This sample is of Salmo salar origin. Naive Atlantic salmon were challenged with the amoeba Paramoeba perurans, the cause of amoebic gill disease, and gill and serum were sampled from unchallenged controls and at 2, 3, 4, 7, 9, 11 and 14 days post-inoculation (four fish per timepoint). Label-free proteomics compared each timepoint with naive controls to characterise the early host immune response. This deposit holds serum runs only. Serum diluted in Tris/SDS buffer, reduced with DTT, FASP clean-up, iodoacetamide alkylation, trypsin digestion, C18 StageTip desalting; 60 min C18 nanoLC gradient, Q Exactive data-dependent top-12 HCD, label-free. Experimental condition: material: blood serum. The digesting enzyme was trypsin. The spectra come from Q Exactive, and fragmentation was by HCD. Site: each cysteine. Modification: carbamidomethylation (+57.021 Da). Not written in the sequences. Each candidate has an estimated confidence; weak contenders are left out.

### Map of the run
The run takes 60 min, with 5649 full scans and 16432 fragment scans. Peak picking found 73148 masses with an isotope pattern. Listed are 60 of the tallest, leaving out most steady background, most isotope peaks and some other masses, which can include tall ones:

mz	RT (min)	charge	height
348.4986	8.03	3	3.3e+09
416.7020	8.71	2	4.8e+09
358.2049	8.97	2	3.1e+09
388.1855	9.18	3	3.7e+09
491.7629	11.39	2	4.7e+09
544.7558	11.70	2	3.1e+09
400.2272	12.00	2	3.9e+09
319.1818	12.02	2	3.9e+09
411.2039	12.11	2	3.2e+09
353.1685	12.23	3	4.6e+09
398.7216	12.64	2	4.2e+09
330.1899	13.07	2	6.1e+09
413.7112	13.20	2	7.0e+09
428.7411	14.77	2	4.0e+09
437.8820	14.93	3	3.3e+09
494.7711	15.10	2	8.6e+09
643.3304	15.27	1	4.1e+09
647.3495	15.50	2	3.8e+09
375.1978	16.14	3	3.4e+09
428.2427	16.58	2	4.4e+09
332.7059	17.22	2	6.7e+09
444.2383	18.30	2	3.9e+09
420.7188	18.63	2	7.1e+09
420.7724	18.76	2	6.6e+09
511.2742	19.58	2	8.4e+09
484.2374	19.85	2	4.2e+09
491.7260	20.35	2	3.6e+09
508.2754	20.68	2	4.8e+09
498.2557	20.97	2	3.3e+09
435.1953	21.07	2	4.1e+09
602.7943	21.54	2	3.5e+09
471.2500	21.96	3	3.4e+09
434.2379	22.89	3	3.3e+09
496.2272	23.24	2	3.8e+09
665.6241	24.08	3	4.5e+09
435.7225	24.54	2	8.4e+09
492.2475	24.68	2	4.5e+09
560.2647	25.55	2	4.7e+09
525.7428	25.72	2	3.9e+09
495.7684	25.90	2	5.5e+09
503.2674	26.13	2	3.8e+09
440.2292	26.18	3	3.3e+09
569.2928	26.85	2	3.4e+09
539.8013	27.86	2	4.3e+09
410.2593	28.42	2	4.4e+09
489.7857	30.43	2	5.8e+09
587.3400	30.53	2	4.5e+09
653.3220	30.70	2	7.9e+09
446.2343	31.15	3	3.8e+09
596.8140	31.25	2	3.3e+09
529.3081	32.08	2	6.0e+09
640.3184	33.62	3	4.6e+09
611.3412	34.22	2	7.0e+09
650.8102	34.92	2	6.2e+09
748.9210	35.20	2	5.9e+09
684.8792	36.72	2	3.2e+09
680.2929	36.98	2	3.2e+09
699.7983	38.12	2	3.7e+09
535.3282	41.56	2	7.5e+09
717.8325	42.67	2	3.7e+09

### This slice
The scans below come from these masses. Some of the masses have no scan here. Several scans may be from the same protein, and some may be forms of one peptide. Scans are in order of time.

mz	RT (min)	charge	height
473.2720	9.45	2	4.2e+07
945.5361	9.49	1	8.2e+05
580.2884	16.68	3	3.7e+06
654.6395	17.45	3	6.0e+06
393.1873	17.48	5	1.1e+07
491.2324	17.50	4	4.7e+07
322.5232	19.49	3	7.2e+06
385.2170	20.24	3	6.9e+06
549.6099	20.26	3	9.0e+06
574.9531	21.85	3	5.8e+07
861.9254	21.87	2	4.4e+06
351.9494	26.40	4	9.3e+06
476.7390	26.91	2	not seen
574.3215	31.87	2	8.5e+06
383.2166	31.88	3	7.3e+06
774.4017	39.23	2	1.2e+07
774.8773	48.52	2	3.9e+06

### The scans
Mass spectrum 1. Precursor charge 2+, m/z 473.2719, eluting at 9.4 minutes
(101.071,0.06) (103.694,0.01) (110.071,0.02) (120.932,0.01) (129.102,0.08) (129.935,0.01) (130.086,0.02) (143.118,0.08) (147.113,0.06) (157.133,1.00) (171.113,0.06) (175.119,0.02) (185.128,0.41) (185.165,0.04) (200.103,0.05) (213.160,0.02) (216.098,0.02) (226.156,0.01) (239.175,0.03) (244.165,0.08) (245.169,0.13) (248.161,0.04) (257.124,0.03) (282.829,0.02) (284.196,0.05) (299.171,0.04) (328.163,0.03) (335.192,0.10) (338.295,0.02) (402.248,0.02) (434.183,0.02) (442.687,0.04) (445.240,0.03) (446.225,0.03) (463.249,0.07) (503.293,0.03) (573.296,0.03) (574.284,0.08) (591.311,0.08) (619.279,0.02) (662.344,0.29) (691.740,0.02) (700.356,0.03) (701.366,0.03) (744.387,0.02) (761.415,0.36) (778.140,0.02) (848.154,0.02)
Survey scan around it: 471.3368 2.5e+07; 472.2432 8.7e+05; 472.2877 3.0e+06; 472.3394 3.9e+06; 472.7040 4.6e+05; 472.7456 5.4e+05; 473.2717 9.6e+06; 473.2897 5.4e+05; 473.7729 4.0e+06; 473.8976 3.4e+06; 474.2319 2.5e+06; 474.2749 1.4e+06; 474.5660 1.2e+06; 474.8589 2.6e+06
First choice: AIVAQQSTK (high, 99%)
Source protein: Heavy metal-binding protein HIP isoform X1 (LOC123743801, A0ABM3F4X4)
What each peak is: y1 at 147.113; y2 at 248.161; y3 at 335.192; y4 at 463.249; y5 at 591.311; y6 at 662.344; y7 at 761.415; b2 at 185.128; b3 at 284.196; y1-H2O at 129.102; y1-NH3 at 130.086; y4-H2O at 445.240; y4-NH3 at 446.225; y5-H2O at 573.296; y5-NH3 at 574.284; y7-NH3 at 744.387; a2 at 157.133; internal VA-CO at 143.118; internal VA at 171.113; internal IV-CO at 185.165; internal AQ at 200.103; internal IV at 213.160; internal QS at 216.098; internal QQ at 257.124; internal VAQ at 299.171; internal AQQ at 328.163; Imm-Q at 101.071

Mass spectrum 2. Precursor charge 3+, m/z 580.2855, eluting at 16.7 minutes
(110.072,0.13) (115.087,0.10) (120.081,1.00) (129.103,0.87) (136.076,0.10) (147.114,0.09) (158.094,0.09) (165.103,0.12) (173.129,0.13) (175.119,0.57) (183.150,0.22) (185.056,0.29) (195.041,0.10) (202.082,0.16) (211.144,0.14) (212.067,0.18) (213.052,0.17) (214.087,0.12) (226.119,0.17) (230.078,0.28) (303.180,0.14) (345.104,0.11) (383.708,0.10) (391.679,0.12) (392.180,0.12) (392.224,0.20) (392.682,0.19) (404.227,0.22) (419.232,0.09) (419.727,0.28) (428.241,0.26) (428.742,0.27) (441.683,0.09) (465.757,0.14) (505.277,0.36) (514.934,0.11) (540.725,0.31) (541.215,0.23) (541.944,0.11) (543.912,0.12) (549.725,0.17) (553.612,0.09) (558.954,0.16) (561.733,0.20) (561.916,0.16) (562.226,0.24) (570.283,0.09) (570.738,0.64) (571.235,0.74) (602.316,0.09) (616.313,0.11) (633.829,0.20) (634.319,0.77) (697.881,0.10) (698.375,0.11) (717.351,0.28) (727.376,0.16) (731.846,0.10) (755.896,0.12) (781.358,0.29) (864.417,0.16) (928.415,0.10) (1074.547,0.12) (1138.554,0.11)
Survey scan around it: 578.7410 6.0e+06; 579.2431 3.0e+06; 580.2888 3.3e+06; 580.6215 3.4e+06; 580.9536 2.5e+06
First choice: DNDKKPIFM(ox)ETTQR (high, 99%)
Source protein: Heavy metal-binding protein HIP isoform X1 (LOC123743801, A0ABM3F4X4)
What each peak is: y1 at 175.119; y2 at 303.180; y3 at 404.227; y4 at 505.277; y5 at 634.319; y6 at 781.358; y7 at 928.415; y9 at 1138.554; y10^2 at 633.829; y11^2 at 697.881; y13^3 at 541.944; b2 at 230.078; b3 at 345.104; y1-NH3 at 158.094; y5-H2O at 616.313; y6-CH4SO at 717.351; b2-H2O at 212.067; b2-NH3 at 213.052; a2 at 202.082; precursor-CH4SO^3 at 558.954; Imm-F at 120.081

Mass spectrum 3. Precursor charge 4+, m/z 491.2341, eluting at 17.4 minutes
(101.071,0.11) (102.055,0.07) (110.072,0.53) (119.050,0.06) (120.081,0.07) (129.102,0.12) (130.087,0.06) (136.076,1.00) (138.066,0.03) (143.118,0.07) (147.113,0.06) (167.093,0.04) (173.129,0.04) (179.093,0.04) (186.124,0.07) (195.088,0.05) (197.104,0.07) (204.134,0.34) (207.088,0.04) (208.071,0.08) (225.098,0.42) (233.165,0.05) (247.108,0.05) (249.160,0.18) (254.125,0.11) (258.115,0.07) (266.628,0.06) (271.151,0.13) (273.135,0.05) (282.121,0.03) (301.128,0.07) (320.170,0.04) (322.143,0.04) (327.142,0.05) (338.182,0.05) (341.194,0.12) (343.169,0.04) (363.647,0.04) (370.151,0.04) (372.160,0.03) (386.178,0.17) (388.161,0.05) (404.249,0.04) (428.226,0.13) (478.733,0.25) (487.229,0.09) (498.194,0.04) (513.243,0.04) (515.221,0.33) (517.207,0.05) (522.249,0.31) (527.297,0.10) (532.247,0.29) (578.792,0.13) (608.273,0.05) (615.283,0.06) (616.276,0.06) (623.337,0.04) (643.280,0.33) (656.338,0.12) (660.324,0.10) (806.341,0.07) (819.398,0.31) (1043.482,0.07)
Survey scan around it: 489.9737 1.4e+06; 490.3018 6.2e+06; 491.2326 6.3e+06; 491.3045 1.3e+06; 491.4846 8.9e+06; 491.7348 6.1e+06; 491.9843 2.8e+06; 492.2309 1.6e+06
First choice: NRDEQYISHYEVSHGK (high, 99%)
Source protein: Complement C4 (LOC106573398, A0ABM3EVL7)
What each peak is: y1 at 147.113; y2 at 204.134; y3 at 341.194; y4 at 428.226; y5 at 527.297; y6 at 656.338; y7 at 819.398; y8^2 at 478.733; y9 at 1043.482; y9^2 at 522.249; y10^2 at 578.792; y11^2 at 660.324; b2 at 271.151; b3 at 386.178; b4 at 515.221; b4^2 at 258.115; b5 at 643.280; b5^2 at 322.143; b6 at 806.341; y1-H2O at 129.102; y1-NH3 at 130.087; y2-H2O at 186.124; y9-H2O^2 at 513.243; b2-NH3 at 254.125; b4-NH3 at 498.194; a4 at 487.229; a5 at 615.283; internal HG-CO at 167.093; internal HG at 195.088; internal SH-CO at 197.104; internal SH-H2O at 207.088; internal SH at 225.098; internal HY-CO at 273.135; internal SHG at 282.121; internal HY at 301.128; internal ISH-H2O at 320.170; internal ISH at 338.182; internal SHY-H2O at 370.151; internal SHY at 388.161; internal SHYE at 517.207; Imm-Q at 101.071; Imm-E at 102.055; Imm-H at 110.072; Imm-Y at 136.076

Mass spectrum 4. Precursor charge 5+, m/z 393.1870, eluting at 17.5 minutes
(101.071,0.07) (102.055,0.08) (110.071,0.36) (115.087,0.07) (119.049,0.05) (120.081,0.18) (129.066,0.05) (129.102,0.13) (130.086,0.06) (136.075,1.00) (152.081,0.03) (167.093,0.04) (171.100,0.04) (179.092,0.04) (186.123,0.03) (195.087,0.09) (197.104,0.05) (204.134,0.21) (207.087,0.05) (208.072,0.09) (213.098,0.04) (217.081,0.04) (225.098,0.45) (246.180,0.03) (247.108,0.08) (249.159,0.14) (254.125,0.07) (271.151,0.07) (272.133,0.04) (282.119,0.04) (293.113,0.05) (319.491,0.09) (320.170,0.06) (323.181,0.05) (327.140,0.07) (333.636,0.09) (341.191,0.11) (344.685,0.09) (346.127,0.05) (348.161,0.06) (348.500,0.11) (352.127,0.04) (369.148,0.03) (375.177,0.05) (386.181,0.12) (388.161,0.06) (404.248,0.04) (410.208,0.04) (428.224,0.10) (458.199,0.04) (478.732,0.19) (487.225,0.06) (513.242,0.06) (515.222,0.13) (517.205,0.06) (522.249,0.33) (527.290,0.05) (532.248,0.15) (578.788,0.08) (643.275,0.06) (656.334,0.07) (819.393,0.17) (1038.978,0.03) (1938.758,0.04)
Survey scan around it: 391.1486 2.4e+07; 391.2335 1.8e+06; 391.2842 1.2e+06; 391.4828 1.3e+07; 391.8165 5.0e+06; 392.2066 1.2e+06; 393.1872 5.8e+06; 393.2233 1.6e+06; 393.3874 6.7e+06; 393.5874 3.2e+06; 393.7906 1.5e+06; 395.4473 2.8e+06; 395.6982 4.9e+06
The same neutral mass as scan 3, at another charge and at about the same time. The peaks in common include scan 3's y3, y4, y5, y6, y7, y8^2, y9^2 and y10^2.
First choice: NRDEQYISHYEVSHGK (high, 99%)
Source protein: Complement C4 (LOC106573398, A0ABM3EVL7)
What each peak is: y2 at 204.134; y3 at 341.191; y3^2 at 171.100; y4 at 428.224; y5 at 527.290; y6 at 656.334; y7 at 819.393; y7^2 at 410.208; y8^2 at 478.732; y8^3 at 319.491; y9^2 at 522.249; y9^3 at 348.500; y10^2 at 578.788; b2 at 271.151; b3 at 386.181; b4 at 515.222; b5 at 643.275; y1-H2O at 129.102; y1-NH3 at 130.086; y2-H2O at 186.123; y3-H2O at 323.181; y9-H2O^2 at 513.242; b2-NH3 at 254.125; b3-NH3 at 369.148; a4 at 487.225; internal HG-CO at 167.093; internal HG at 195.087; internal SH-CO at 197.104; internal SH-H2O at 207.087; internal SH at 225.098; internal RD at 272.133; internal SHG at 282.119; internal YE at 293.113; internal SHY at 388.161; internal SHYE at 517.205; Imm-Q at 101.071; Imm-E at 102.055; Imm-H at 110.071; Imm-Y at 136.075

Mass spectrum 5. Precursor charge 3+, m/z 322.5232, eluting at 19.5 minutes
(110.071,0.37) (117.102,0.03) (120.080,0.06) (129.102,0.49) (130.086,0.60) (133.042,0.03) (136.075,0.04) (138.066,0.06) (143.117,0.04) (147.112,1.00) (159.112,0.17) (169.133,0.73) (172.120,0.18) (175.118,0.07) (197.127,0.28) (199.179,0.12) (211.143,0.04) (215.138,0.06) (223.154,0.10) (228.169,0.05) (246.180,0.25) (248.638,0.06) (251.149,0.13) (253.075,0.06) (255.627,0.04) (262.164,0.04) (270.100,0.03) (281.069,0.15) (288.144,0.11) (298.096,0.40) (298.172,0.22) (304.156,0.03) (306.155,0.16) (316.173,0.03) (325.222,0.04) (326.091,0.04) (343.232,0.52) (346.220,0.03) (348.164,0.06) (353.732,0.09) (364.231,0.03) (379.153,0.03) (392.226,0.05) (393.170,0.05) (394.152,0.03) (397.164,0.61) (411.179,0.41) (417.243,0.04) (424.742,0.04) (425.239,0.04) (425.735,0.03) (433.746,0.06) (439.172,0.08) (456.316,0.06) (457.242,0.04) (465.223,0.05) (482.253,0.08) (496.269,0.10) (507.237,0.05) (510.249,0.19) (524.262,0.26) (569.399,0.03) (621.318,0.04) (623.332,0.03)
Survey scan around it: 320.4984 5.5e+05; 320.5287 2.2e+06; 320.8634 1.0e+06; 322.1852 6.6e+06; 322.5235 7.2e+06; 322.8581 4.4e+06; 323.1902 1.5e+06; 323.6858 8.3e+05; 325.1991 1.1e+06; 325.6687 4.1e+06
First choice: VCHLIPVK (high, 99%)
Source protein: Prosaposin isoform X1 (psap, A0ABM3DHH9)
What each peak is: y1 at 147.112; y2 at 246.180; y3 at 343.232; y3^2 at 172.120; y4 at 456.316; y5 at 569.399; y6^2 at 353.732; y7^2 at 433.746; b3 at 397.164; b4 at 510.249; b4^2 at 255.627; b5 at 623.332; y1-H2O at 129.102; y1-NH3 at 130.086; y2-H2O at 228.169; y3-H2O at 325.222; b3-H2O at 379.153; a4 at 482.253; internal PV-CO at 169.133; internal PV at 197.127; internal IP at 211.143; internal HL-CO at 223.154; internal HL at 251.149; internal CH-CO at 270.100; internal CH at 298.096; internal HLI at 364.231; internal CHL at 411.179; internal CHLI at 524.262; Imm-H at 110.071; Imm-C(cam) at 133.042

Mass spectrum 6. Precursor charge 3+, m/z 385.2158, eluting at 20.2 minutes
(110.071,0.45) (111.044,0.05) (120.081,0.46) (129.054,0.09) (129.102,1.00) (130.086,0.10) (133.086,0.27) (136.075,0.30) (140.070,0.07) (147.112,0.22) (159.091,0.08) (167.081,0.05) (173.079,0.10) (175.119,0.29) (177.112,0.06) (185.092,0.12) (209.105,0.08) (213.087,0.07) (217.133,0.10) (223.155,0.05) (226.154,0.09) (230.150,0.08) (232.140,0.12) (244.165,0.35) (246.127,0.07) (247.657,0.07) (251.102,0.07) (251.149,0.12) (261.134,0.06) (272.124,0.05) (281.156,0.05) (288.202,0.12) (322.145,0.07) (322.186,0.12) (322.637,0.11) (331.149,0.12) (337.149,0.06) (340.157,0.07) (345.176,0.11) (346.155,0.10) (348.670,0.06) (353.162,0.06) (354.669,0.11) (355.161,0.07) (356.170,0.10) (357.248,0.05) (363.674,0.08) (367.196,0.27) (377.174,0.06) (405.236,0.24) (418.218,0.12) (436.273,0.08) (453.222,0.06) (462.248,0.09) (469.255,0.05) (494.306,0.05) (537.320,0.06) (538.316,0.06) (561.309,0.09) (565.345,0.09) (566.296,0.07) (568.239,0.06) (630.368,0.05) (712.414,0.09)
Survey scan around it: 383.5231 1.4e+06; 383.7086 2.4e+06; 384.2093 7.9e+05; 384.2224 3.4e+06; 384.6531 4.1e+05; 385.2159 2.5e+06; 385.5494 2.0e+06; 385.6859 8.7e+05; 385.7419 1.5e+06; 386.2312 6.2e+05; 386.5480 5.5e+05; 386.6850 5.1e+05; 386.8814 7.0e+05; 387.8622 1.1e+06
First choice: TKDPFAHLPK (high, 99%)
Source protein: Elongation factor 1-gamma (EF1G, B9EMD4)
What each peak is: y1 at 147.112; y2 at 244.165; y3 at 357.248; y4 at 494.306; y4^2 at 247.657; y5 at 565.345; y6 at 712.414; y7^2 at 405.236; b2 at 230.150; b3 at 345.176; y1-H2O at 129.102; y1-NH3 at 130.086; y2-H2O at 226.154; internal AHL at 322.186; internal FAH at 356.170; internal PFAH at 453.222; internal FAHL at 469.255; Imm-H at 110.071; Imm-F at 120.081

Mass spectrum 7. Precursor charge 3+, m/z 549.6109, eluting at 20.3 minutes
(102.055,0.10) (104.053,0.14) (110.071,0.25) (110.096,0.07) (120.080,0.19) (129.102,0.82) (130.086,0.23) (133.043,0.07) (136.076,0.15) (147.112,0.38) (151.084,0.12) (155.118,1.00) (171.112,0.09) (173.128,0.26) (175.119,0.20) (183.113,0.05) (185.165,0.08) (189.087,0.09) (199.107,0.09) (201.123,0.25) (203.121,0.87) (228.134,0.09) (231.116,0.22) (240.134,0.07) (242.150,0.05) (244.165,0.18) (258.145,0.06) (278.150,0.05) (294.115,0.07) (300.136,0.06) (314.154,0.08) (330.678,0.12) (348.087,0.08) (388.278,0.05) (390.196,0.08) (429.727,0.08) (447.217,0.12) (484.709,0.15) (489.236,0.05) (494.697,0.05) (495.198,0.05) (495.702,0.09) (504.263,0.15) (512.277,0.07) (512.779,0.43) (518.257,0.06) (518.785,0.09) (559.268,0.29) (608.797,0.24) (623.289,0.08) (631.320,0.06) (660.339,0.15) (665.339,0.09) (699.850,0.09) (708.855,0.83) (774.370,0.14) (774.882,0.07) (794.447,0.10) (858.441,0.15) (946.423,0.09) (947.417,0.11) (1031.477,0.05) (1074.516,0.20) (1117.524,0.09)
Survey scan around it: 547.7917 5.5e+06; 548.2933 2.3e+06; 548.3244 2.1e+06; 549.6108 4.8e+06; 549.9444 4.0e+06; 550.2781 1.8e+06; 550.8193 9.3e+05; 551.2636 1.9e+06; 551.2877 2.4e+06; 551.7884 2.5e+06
First choice: VMSLVAERENAGGGEK (high, 99%)
Source protein: Complement C4 (LOC106573398, A0ABM3EVL7)
What each peak is: y1 at 147.112; y4 at 390.196; y5 at 447.217; y6 at 518.257; y11 at 1117.524; y11^2 at 559.268; y12^2 at 608.797; y13^2 at 665.339; y14^2 at 708.855; y15^2 at 774.370; b2 at 231.116; y1-H2O at 129.102; y1-NH3 at 130.086; y2-H2O at 258.145; y14-H2O^2 at 699.850; b3-H2O at 300.136; a2 at 203.121; Imm-E at 102.055; Imm-M at 104.053

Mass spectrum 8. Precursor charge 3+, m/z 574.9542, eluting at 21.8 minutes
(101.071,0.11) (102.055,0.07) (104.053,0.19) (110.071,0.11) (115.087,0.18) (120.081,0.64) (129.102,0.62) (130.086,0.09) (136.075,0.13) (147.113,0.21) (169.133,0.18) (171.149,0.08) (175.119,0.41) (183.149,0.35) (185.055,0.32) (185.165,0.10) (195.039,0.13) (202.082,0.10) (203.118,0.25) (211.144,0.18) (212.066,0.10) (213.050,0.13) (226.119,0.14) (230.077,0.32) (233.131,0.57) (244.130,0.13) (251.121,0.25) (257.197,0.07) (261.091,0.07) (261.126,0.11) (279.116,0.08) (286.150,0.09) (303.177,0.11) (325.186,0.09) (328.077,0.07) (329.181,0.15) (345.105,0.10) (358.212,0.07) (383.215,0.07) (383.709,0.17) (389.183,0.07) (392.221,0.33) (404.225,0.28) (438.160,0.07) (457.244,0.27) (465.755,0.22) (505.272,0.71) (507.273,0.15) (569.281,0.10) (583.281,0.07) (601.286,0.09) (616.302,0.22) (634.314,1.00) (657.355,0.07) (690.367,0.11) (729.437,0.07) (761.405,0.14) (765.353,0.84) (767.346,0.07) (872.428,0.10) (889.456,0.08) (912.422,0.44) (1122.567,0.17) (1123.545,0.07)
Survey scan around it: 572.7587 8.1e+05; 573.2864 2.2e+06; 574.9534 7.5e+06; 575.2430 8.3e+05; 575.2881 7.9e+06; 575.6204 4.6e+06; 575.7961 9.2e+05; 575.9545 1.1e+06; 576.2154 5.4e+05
Against scan 2, this peptide measures about 15.99 Da lighter. Recurring here: that scan's b2, b3, y1, y2, y3, y4 and y5. Shifted by that mass: that scan's y6 to 765.353, y7 to 912.422, y9 to 1122.567.
First choice: DNDKKPIFMETTQR (high, 99%)
Source protein: Heavy metal-binding protein HIP isoform X1 (LOC123743801, A0ABM3F4X4)
What each peak is: y1 at 175.119; y2 at 303.177; y3 at 404.225; y4 at 505.272; y5 at 634.314; y6 at 765.353; y7 at 912.422; y9 at 1122.567; b2 at 230.077; b3 at 345.105; y2-NH3 at 286.150; y5-H2O at 616.302; b2-H2O at 212.066; b2-NH3 at 213.050; b3-NH3 at 328.077; b5-H2O at 583.281; a2 at 202.082; precursor-NH3^3 at 569.281; internal PI-CO at 183.149; internal PI at 211.144; internal DK at 244.130; internal FM-CO at 251.121; internal KK at 257.197; internal ME at 261.091; internal FM at 279.116; internal PIF at 358.212; Imm-Q at 101.071; Imm-E at 102.055; Imm-M at 104.053; Imm-F at 120.081

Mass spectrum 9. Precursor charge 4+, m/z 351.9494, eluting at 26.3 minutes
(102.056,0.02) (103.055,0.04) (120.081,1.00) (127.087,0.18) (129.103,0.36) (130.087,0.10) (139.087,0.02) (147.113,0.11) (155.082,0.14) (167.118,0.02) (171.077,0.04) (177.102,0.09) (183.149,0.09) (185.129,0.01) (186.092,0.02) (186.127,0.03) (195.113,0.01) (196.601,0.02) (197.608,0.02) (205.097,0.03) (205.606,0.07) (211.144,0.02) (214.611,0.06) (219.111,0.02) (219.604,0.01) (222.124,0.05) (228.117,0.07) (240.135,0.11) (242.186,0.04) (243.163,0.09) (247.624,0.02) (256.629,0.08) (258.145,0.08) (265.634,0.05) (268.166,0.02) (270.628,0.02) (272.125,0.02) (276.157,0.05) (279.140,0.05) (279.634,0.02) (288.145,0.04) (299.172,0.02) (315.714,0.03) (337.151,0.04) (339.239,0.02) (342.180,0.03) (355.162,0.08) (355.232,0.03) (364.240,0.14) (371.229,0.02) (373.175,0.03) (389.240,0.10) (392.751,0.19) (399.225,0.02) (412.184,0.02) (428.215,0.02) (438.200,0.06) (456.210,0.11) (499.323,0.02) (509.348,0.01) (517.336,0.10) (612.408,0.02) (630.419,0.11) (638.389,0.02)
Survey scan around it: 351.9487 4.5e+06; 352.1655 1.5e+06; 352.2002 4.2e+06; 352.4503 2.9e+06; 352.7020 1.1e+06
First choice: EKDTFGPLKLEK (high, 99%)
Source protein: Complement C4 (LOC106573398, A0ABM3EVL7)
What each peak is: y1 at 147.113; y2 at 276.157; y3 at 389.240; y4 at 517.336; y5 at 630.419; y5^2 at 315.714; y6^2 at 364.240; y6^3 at 243.163; y7^2 at 392.751; b2 at 258.145; b3 at 373.175; y1-H2O at 129.103; y1-NH3 at 130.087; y3-H2O at 371.229; y4-H2O at 499.323; y5-H2O at 612.408; y6-H2O^2 at 355.232; b2-H2O at 240.135; b3-H2O at 355.162; b4-H2O at 456.210; a1 at 102.056; internal GP-CO at 127.087; internal GP at 155.082; internal FG-CO at 177.102; internal PL-CO at 183.149; internal FG at 205.097; internal PL at 211.144; internal LK at 242.186; internal GPL at 268.166; internal PLK at 339.239; Imm-F at 120.081

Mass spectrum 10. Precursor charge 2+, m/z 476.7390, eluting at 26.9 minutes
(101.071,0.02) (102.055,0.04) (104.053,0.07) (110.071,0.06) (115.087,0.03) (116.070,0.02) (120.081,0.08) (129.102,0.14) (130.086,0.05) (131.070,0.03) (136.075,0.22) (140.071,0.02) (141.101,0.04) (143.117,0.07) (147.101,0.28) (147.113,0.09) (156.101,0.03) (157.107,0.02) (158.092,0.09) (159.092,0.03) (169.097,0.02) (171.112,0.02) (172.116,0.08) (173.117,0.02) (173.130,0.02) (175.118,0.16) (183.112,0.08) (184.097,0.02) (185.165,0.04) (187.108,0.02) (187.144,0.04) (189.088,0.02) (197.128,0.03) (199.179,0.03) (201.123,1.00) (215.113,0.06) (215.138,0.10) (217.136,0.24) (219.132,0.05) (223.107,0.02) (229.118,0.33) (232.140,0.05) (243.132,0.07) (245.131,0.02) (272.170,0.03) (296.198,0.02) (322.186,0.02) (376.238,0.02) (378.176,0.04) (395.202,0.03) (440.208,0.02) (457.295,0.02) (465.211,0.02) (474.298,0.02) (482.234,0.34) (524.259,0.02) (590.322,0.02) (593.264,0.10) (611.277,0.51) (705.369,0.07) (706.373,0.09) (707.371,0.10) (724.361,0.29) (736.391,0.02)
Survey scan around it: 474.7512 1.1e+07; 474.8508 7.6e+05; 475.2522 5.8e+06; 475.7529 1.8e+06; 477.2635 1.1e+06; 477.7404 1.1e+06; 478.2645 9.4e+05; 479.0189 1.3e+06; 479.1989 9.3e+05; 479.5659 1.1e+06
First choice: DLIESYGR (high, 99%)
Source protein: Prosaposin isoform X1 (psap, A0ABM3DHH9)
What each peak is: y1 at 175.118; y2 at 232.140; y3 at 395.202; y4 at 482.234; y5 at 611.277; y6 at 724.361; b2 at 229.118; y1-H2O at 157.107; y1-NH3 at 158.092; y2-NH3 at 215.113; y3-NH3 at 378.176; y4-NH3 at 465.211; y5-H2O at 593.264; a2 at 201.123; internal IE-CO at 215.138; internal IE at 243.132; Imm-E at 102.055; Imm-Y at 136.075

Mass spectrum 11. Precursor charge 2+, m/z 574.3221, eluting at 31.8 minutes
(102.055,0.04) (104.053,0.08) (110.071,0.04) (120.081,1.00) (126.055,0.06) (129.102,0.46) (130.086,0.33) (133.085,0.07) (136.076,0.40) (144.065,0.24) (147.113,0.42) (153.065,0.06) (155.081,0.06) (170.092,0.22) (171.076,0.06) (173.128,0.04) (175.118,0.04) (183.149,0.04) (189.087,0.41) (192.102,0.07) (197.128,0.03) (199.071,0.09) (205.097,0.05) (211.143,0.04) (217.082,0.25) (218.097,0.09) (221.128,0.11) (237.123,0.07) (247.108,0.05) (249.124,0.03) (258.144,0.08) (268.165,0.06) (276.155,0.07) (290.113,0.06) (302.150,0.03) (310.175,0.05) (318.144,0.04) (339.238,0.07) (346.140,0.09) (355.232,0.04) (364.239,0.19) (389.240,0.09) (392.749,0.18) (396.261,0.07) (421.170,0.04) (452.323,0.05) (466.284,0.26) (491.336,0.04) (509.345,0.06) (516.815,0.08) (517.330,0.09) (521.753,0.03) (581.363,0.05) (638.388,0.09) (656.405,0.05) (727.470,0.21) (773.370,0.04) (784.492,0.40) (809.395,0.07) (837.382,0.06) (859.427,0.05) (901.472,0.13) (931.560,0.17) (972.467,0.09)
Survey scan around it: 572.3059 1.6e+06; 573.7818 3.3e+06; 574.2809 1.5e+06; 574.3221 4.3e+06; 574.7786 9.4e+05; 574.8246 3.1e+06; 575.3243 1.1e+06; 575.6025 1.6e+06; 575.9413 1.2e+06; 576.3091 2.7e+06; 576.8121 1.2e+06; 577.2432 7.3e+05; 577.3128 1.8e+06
Against scan 9, the neutral mass is about 257.14 Da lighter. Shared peaks include scan 9's y1, y2, y3, y4, y6^2 and y7^2.
First choice: DTFGPLKLEK (high, 99%)
Source protein: Complement C4 (LOC106573398, A0ABM3EVL7)
What each peak is: y1 at 147.113; y2 at 276.155; y3 at 389.240; y4 at 517.330; y6 at 727.470; y6^2 at 364.239; y7 at 784.492; y7^2 at 392.749; y8 at 931.560; y8^2 at 466.284; b2 at 217.082; b4 at 421.170; y1-H2O at 129.102; y1-NH3 at 130.086; y2-H2O at 258.144; y6-H2O^2 at 355.232; b2-H2O at 199.071; b3-H2O at 346.140; a2 at 189.087; internal GP at 155.081; internal PL-CO at 183.149; internal FG at 205.097; internal PL at 211.143; internal TF-CO at 221.128; internal TF at 249.124; internal GPL at 268.165; internal FGP at 302.150; internal PLK at 339.238; internal GPLK at 396.261; internal PLKL at 452.323; internal PLKLE at 581.363; Imm-E at 102.055; Imm-F at 120.081

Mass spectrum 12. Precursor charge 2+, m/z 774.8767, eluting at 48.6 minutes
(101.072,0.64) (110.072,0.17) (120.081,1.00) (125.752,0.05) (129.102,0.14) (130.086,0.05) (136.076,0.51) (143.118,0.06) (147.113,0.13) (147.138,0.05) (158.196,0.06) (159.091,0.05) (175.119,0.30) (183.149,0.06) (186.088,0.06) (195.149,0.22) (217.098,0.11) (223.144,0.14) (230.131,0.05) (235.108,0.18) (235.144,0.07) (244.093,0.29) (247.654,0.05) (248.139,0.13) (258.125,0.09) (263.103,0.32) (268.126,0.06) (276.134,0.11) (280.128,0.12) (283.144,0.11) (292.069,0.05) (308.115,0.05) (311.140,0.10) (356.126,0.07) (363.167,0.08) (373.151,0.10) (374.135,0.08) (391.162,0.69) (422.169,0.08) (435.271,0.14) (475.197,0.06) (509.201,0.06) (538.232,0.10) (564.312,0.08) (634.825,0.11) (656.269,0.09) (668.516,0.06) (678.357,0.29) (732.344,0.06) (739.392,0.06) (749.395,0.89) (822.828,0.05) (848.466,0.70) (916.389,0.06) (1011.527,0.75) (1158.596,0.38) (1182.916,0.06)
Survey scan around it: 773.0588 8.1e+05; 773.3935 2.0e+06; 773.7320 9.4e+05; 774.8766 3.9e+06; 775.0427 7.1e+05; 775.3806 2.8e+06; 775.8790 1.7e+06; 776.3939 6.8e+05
First choice: FDQFYVANEFLR (high, 99%)
Source protein: Fibroleukin (FGL2, B5X3Z5)
What each peak is: y1 at 175.119; y3 at 435.271; y4 at 564.312; y5 at 678.357; y6 at 749.395; y7 at 848.466; y8 at 1011.527; y9 at 1158.596; b2 at 263.103; b3 at 391.162; b4 at 538.232; y10-H2O^2 at 634.825; b3-H2O at 373.151; b3-NH3 at 374.135; a2 at 235.108; a3 at 363.167; internal AN at 186.088; internal DQ at 244.093; internal QF-CO at 248.139; internal QF at 276.134; internal FY-CO at 283.144; internal FY at 311.140; Imm-Q at 101.072; Imm-F at 120.081; Imm-Y at 136.076

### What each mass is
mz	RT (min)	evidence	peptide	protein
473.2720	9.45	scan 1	AIVAQQSTK	Heavy metal-binding protein HIP isoform X1 (A0ABM3F4X4)
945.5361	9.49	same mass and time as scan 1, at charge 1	AIVAQQSTK	Heavy metal-binding protein HIP isoform X1 (A0ABM3F4X4)
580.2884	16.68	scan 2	DNDKKPIFM(ox)ETTQR	Heavy metal-binding protein HIP isoform X1 (A0ABM3F4X4)
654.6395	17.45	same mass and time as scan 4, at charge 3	NRDEQYISHYEVSHGK	Complement C4 (A0ABM3EVL7)
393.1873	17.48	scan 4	NRDEQYISHYEVSHGK	Complement C4 (A0ABM3EVL7)
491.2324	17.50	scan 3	NRDEQYISHYEVSHGK	Complement C4 (A0ABM3EVL7)
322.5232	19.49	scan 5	VCHLIPVK	psap
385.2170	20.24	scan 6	TKDPFAHLPK	EF1G
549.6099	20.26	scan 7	VMSLVAERENAGGGEK	Complement C4 (A0ABM3EVL7)
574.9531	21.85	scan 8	DNDKKPIFMETTQR	Heavy metal-binding protein HIP isoform X1 (A0ABM3F4X4)
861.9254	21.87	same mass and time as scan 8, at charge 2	DNDKKPIFMETTQR	Heavy metal-binding protein HIP isoform X1 (A0ABM3F4X4)
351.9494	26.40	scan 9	EKDTFGPLKLEK	Complement C4 (A0ABM3EVL7)
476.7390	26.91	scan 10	DLIESYGR	psap
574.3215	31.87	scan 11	DTFGPLKLEK	Complement C4 (A0ABM3EVL7)
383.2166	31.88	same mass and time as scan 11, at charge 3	DTFGPLKLEK	Complement C4 (A0ABM3EVL7)
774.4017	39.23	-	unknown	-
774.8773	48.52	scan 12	FDQFYVANEFLR	FGL2

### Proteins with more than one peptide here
- Scans 1, 2 and 8: 2 peptides of Heavy metal-binding protein HIP isoform X1 (LOC123743801, A0ABM3F4X4). These scans cover residues 25-38 and 56-64 of its 268 residues.
- Scans 3, 4, 7, 9 and 11: 4 peptides of Complement C4 (LOC106573398, A0ABM3EVL7). These scans cover residues 1074-1089, 1488-1503 and 1579-1590 of its 1724 residues.
- Scans 5 and 10: 2 peptides of Prosaposin isoform X1 (psap, A0ABM3DHH9). These scans cover residues 91-98 and 366-373 of its 531 residues.